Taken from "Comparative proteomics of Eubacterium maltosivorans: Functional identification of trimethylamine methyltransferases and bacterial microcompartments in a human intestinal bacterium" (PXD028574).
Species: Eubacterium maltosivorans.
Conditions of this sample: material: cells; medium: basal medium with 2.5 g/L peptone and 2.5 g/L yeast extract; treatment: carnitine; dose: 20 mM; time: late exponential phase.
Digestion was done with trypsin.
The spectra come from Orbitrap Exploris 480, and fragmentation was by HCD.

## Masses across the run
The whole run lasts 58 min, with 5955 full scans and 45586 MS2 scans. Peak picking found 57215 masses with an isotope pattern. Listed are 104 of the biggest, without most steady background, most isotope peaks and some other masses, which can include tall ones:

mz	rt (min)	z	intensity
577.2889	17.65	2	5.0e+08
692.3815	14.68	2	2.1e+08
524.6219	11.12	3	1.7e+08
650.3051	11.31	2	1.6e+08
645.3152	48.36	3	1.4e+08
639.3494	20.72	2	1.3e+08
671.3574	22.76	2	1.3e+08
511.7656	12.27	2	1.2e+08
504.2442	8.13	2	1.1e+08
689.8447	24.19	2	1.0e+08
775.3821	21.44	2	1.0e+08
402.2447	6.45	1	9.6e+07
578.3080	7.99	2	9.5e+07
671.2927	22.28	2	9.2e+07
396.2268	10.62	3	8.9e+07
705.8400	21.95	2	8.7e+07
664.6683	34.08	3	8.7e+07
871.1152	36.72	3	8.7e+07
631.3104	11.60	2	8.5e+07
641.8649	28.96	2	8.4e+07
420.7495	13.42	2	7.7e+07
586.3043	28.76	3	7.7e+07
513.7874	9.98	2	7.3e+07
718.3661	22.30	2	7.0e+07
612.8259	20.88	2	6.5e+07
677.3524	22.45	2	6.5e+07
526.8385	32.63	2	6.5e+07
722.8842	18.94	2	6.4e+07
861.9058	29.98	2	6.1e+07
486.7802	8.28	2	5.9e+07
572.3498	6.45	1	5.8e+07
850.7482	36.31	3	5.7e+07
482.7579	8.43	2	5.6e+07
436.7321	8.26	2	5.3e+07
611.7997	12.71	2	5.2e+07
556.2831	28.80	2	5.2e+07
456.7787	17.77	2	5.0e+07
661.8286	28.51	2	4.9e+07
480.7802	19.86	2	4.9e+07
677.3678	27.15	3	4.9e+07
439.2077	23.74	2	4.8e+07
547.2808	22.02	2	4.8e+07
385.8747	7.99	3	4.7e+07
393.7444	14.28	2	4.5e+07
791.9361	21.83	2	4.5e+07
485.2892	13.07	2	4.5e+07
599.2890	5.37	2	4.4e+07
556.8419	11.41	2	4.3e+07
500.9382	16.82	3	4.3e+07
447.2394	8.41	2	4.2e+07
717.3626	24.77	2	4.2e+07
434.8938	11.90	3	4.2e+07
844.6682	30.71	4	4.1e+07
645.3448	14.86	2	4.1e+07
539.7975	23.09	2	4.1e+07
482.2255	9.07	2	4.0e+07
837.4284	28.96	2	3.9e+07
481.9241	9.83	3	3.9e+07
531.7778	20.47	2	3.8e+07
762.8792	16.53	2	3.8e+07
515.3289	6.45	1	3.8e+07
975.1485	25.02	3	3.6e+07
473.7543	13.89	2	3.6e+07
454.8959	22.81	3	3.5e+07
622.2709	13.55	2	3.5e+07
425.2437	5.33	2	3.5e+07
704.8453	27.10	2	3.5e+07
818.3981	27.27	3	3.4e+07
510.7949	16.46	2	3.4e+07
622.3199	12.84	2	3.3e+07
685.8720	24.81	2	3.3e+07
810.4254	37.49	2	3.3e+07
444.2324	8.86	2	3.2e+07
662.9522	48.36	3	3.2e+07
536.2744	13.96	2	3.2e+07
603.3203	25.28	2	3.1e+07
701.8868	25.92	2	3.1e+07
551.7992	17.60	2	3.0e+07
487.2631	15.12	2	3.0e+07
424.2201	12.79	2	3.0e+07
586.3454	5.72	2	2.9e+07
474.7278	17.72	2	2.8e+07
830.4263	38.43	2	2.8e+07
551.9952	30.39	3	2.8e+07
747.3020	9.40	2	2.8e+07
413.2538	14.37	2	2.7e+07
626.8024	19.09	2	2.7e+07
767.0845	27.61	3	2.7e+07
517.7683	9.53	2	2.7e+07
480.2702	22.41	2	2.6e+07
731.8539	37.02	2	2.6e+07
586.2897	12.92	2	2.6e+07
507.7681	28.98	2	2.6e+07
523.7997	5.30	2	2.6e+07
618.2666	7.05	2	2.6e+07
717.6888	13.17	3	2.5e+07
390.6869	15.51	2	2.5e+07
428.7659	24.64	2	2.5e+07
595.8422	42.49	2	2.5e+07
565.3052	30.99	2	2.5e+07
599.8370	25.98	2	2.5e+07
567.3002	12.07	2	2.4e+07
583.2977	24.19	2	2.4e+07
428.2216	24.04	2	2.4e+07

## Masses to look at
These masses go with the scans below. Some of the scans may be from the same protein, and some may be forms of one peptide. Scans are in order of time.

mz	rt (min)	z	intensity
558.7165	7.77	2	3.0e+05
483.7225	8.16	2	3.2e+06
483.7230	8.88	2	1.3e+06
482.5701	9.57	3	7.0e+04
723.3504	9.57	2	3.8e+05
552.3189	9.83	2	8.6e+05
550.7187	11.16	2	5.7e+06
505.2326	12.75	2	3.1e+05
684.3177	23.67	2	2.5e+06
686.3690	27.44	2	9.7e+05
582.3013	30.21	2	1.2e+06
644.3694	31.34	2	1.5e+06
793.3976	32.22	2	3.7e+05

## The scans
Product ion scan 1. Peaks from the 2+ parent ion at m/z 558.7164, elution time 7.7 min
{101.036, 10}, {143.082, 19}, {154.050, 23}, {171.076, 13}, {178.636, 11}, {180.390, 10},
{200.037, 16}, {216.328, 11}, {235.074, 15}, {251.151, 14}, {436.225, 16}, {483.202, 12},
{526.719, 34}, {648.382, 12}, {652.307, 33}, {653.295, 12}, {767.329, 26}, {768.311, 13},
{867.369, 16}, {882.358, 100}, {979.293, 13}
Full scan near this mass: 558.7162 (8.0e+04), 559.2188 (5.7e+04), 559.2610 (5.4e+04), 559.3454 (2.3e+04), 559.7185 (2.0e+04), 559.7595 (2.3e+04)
Peak identities: y3 +FNR 436.225 | y5 +SE 652.307 | y6 +D 767.329 | y7 +D 882.358 | b2 +SM(ox) 235.074 | b2-CH4SO 171.076 | parent-CH4SO^2+ 526.719
Best candidate: SM(ox)DDSEFNR 0.99
Protein: Large ribosomal subunit protein uL23 (rplW, A0A4P9C8C2)

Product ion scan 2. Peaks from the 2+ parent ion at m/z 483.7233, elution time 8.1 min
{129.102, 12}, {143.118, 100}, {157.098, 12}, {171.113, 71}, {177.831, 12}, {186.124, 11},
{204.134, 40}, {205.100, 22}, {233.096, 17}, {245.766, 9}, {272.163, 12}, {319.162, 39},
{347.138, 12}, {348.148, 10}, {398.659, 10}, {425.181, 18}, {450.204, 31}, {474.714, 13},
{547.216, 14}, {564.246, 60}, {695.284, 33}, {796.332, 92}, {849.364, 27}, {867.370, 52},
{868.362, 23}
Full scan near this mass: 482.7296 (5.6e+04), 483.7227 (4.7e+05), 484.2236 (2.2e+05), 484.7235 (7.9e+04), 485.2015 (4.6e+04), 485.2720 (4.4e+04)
Peak identities: y2 +GK 204.134 | y3 +N(deam) 319.162 | y4 +M 450.204 | y5 +N 564.246 | y6 +M 695.284 | y6^2+ 348.148 | y7 +T 796.332 | y8 +A 867.370 | b2 +VA 171.113 | b3 +T 272.163 | y1-H2O 129.102 | y2-H2O 186.124 | y5-NH3 547.216 | y8-H2O 849.364 | y8-H2O^2+ 425.181 | a2 143.118 | parent-H2O^2+ 474.714 | internal TM-CO 205.100 | internal TM 233.096 | internal TMN 347.138
Best candidate: VATMNMN(deam)GK 0.99
Protein: Large ribosomal subunit protein uL23 (rplW, A0A4P9C8C2)

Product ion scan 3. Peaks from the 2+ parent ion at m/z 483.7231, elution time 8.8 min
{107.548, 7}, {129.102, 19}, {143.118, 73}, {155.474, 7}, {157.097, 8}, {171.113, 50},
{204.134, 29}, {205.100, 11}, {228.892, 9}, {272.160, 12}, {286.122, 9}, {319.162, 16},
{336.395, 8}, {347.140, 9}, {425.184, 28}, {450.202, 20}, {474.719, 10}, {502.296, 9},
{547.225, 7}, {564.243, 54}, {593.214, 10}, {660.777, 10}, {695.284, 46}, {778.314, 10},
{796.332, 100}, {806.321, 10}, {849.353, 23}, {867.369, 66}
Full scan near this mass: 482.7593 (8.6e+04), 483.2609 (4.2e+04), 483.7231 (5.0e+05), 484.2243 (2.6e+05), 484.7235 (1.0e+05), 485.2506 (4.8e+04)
Same precursor as scan 2. The peaks in common include that scan's b3, y2, y3, y4, y5, y6, y7 and y8.
Peak identities: y2 +GK 204.134 | y3 +N(deam) 319.162 | y4 +M 450.202 | y5 +N 564.243 | y6 +M 695.284 | y7 +T 796.332 | y8 +A 867.369 | b2 +VA 171.113 | b3 +T 272.160 | y1-H2O 129.102 | y8-H2O 849.353 | y8-H2O^2+ 425.184 | a2 143.118 | parent-H2O^2+ 474.719 | internal TMN 347.140
Best candidate: VATMNMN(deam)GK 0.99
Protein: Large ribosomal subunit protein uL23 (rplW, A0A4P9C8C2)

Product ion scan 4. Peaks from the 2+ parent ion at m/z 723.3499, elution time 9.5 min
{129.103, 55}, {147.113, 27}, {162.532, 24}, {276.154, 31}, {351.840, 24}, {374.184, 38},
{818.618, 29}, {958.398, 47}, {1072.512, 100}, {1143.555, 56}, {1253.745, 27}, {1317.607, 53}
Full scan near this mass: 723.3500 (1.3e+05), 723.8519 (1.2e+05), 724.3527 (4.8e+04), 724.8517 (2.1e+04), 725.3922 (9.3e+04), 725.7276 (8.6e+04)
Peak identities: y1 +K 147.113 | y2 +E 276.154 | y10 1072.512 | y11 +A 1143.555 | y12 +C(pam) 1317.607 | b3 +KC(pam)A 374.184 | b9 958.398 | y1-H2O 129.103
Best candidate: KC(pam)APDEAGDIVEK 0.90
Protein: Uncharacterized protein (CPZ25_000625, A0A4P9C3F6)

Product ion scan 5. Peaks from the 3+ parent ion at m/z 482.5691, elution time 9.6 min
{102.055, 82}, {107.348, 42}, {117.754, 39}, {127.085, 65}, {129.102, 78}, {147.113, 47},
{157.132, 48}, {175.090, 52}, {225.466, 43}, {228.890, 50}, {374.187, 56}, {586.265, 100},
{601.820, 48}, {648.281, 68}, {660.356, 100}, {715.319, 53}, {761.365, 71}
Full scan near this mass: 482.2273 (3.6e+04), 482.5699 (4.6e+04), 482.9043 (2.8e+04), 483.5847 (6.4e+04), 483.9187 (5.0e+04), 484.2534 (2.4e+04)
Peak identities: y1 +K 147.113 | y6 660.356 | b3 +KC(pam)A 374.187 | b5 +PD 586.265 | b6 +E 715.319 | y1-H2O 129.102 | E immonium 102.055
Best candidate: KC(pam)APDEAGDIVEK 0.40
Protein: Uncharacterized protein (CPZ25_000625, A0A4P9C3F6), if the peptide is right

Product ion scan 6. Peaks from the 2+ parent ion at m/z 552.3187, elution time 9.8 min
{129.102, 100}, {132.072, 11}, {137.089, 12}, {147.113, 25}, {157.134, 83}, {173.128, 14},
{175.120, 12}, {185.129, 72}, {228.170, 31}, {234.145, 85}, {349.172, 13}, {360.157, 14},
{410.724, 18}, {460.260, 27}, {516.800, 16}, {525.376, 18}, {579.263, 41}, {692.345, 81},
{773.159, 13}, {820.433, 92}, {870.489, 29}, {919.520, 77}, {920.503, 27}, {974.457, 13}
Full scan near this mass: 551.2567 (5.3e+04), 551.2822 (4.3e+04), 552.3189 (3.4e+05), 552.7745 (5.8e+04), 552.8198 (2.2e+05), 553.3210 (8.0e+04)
Peak identities: y1 +K 147.113 | y2 +S 234.145 | y3 +D 349.172 | y5 +TE 579.263 | y6 +L 692.345 | y7 +K 820.433 | y7^2+ 410.724 | y8 +V 919.520 | y8^2+ 460.260 | y9^2+ +I 516.800 | b2 +AI 185.129 | b5 +VKL 525.376 | b8 +TED 870.489 | y1-H2O 129.102 | a2 157.134 | internal VK 228.170
Best candidate: AIVKLTEDSK 0.99
Protein: Large ribosomal subunit protein uL23 (rplW, A0A4P9C8C2)

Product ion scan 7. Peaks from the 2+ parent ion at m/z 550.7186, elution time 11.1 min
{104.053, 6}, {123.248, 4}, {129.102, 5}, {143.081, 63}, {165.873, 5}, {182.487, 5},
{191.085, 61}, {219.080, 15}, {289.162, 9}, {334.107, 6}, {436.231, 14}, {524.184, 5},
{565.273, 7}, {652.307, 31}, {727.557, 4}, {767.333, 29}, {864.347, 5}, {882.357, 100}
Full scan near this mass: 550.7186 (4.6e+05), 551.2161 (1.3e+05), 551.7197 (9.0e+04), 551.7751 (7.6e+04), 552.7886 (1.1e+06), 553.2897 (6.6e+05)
Relative to scan 1, the neutral mass is about 16.00 Da lighter. The peaks in common include scan 1's y3, y5, y6 and y7. Moved by the same mass: scan 1's b2 to 219.080.
Peak identities: y2 +NR 289.162 | y3 +F 436.231 | y4 +E 565.273 | y5 +S 652.307 | y6 +D 767.333 | y7 +D 882.357 | b2 +SM 219.080 | b3 +D 334.107 | y7-H2O 864.347 | a2 191.085 | M immonium 104.053
Best candidate: SMDDSEFNR 0.99
Protein: Large ribosomal subunit protein uL23 (rplW, A0A4P9C8C2)

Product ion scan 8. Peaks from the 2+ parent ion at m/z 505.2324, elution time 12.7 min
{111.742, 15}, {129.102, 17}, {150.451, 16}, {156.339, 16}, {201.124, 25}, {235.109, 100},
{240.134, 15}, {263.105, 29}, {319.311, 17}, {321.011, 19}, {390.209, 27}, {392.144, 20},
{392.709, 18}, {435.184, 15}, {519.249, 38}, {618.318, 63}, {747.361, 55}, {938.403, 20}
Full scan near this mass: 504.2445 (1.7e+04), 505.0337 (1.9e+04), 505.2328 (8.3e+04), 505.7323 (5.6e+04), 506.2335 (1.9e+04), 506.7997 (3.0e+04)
Peak identities: y3 +TNR 390.209 | y4 +E 519.249 | y5 +V 618.318 | y6 +E 747.361 | b2 +DF 263.105 | b3 +E 392.144 | a2 235.109
Best candidate: DFEVETNR 0.99
Protein: ATPase (CPZ25_004460, A0A4V1GLQ5)

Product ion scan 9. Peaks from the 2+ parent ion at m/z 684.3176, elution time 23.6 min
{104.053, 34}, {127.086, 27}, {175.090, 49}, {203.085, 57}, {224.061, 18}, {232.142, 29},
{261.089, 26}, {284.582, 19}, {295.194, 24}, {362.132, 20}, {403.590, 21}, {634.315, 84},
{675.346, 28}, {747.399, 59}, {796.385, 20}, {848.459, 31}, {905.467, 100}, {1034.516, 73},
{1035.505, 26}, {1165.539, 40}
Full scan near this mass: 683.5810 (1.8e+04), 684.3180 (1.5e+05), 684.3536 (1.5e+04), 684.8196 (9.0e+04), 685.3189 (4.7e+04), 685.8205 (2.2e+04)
Peak identities: y2 +GR 232.142 | y6 634.315 | y7 +L 747.399 | y8 +T 848.459 | y9 +G 905.467 | y10 +E 1034.516 | y11 +M 1165.539 | b2 +AM 203.085 | a2 175.090 | internal ME 261.089 | M immonium 104.053
Best candidate: AMMEGTLSSLDGR 0.99
Protein: Uncharacterized protein (CPZ25_000625, A0A4P9C3F6)

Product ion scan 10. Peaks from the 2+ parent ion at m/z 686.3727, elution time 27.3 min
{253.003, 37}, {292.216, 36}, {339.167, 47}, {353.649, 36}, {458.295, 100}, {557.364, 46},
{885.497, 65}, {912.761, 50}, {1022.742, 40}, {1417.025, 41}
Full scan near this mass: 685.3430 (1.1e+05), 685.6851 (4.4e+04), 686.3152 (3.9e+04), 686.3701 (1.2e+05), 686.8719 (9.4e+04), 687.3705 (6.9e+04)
Peak identities: y4 458.295 | y5 +V 557.364 | y8 +NVD 885.497 | b3-NH3 339.167
Best candidate: QNIMNVDVPTIK 0.90
Protein: V-type ATP synthase subunit D (atpD, A0A4P9C6T3)

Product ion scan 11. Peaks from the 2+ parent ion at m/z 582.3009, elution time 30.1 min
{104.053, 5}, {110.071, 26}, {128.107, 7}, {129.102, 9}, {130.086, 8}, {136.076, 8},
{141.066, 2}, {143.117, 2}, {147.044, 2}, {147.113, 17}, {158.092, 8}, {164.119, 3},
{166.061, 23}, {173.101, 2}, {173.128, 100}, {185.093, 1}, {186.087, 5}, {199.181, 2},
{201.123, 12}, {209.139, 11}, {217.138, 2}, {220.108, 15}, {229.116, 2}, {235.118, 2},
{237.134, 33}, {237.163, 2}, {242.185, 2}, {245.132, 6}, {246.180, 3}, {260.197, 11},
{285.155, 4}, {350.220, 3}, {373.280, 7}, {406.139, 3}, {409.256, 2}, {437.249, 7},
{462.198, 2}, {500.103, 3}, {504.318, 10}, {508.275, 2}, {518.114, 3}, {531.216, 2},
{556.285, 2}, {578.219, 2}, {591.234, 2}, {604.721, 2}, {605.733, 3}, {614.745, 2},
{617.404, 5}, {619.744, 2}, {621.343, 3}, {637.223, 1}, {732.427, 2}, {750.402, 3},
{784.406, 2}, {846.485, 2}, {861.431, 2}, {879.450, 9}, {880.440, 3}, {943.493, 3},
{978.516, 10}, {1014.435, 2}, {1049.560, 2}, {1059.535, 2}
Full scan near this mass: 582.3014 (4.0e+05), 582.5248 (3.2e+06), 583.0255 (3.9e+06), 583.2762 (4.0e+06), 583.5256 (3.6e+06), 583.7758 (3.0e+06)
Peak identities: y1 +K 147.113 | y2 +V 246.180 | y4 +FD 508.275 | y6 +EI 750.402 | y7 +E 879.450 | y8 +V 978.516 | b2 +NA 186.087 | b3 +V 285.155 | y1-H2O 129.102 | y1-NH3 130.086 | y7-H2O 861.431 | a2 158.092
Best candidate: NAVEEIFDVK 0.99
Protein: Large ribosomal subunit protein uL23 (rplW, A0A4P9C8C2)

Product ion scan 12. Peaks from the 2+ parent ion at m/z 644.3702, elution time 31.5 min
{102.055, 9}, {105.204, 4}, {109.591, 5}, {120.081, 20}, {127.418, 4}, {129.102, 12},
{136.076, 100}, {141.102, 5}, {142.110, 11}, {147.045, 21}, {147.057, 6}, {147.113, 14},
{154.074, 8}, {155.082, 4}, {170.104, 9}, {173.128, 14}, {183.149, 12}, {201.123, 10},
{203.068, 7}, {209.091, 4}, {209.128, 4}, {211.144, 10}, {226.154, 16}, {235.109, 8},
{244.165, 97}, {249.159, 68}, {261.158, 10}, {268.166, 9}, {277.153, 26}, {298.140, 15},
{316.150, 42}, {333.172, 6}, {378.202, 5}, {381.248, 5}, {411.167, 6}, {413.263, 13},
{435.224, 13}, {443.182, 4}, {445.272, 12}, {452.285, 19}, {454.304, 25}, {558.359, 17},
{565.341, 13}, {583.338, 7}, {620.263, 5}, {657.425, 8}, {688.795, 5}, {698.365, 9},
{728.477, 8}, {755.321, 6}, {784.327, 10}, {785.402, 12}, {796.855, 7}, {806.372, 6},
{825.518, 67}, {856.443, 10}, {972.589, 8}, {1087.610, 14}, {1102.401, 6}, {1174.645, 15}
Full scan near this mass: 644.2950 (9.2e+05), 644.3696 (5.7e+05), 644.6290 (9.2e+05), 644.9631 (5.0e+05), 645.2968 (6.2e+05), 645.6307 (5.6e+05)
Peak identities: y1 +K 147.113 | y2 +N 261.158 | y4 +AI 445.272 | y5 +L 558.359 | y6 +V 657.425 | y7 +A 728.477 | y8 +P 825.518 | y8^2+ 413.263 | y9 +F 972.589 | y10 +D 1087.610 | y11 +S 1174.645 | b2 +IS 201.123 | b3 +D 316.150 | y1-H2O 129.102 | b3-H2O 298.140 | a2 173.128 | internal PAV 268.166 | internal PAVL 381.248 | internal PAVLA 452.285 | F immonium 120.081
Best candidate: ISDFPAVLAINK 0.99
Protein: Uncharacterized protein (CPZ25_000625, A0A4P9C3F6)

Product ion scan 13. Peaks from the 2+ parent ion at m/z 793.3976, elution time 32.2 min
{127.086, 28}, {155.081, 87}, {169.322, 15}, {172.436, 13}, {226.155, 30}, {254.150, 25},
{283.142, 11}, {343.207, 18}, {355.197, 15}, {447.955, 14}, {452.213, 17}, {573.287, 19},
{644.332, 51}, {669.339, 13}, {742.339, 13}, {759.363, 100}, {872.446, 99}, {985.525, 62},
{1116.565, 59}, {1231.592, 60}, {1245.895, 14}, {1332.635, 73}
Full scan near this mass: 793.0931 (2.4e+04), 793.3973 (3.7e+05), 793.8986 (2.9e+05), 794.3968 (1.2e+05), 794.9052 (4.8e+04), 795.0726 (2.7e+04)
Peak identities: y3 +PAR 343.207 | y6 +ATE 644.332 | y7 +D 759.363 | y8 +I 872.446 | y9 +L 985.525 | y10 +M 1116.565 | y11 +D 1231.592 | y12 +T 1332.635 | b2 +GP 155.081 | b3 +V 254.150 | b4 +T 355.197 | y7-NH3 742.339 | b5-H2O 452.213 | a2 127.086 | a3 226.155
Best candidate: GPVTDMLIDATEPAR 0.99
Protein: Uncharacterized protein (CPZ25_000625, A0A4P9C3F6)

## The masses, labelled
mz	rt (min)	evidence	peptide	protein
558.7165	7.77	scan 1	SM(ox)DDSEFNR	rplW
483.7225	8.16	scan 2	VATMNMN(deam)GK	rplW
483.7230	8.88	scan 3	VATMNMN(deam)GK	rplW
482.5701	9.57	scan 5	KC(pam)APDEAGDIVEK (only a guess)	Uncharacterized protein (A0A4P9C3F6), if the peptide is right
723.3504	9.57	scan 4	KC(pam)APDEAGDIVEK	Uncharacterized protein (A0A4P9C3F6)
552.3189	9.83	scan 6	AIVKLTEDSK	rplW
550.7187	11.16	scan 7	SMDDSEFNR	rplW
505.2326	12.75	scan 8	DFEVETNR	ATPase (A0A4V1GLQ5)
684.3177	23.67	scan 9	AMMEGTLSSLDGR	Uncharacterized protein (A0A4P9C3F6)
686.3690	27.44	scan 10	QNIMNVDVPTIK	atpD
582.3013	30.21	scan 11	NAVEEIFDVK	rplW
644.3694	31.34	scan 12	ISDFPAVLAINK	Uncharacterized protein (A0A4P9C3F6)
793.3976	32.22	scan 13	GPVTDMLIDATEPAR	Uncharacterized protein (A0A4P9C3F6)

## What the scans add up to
- Scans 1, 2, 3, 6, 7 and 11: 4 peptides of Large ribosomal subunit protein uL23 (rplW, A0A4P9C8C2). These scans cover residues 17-25, 41-50, 54-62 and 79-88 of its 96 residues.
- Scans 4, 9, 12 and 13: 4 peptides of Uncharacterized protein (CPZ25_000625, A0A4P9C3F6). These scans cover residues 145-169, 389-403 and 551-563 of its 593 residues. Scan 5 may belong here too.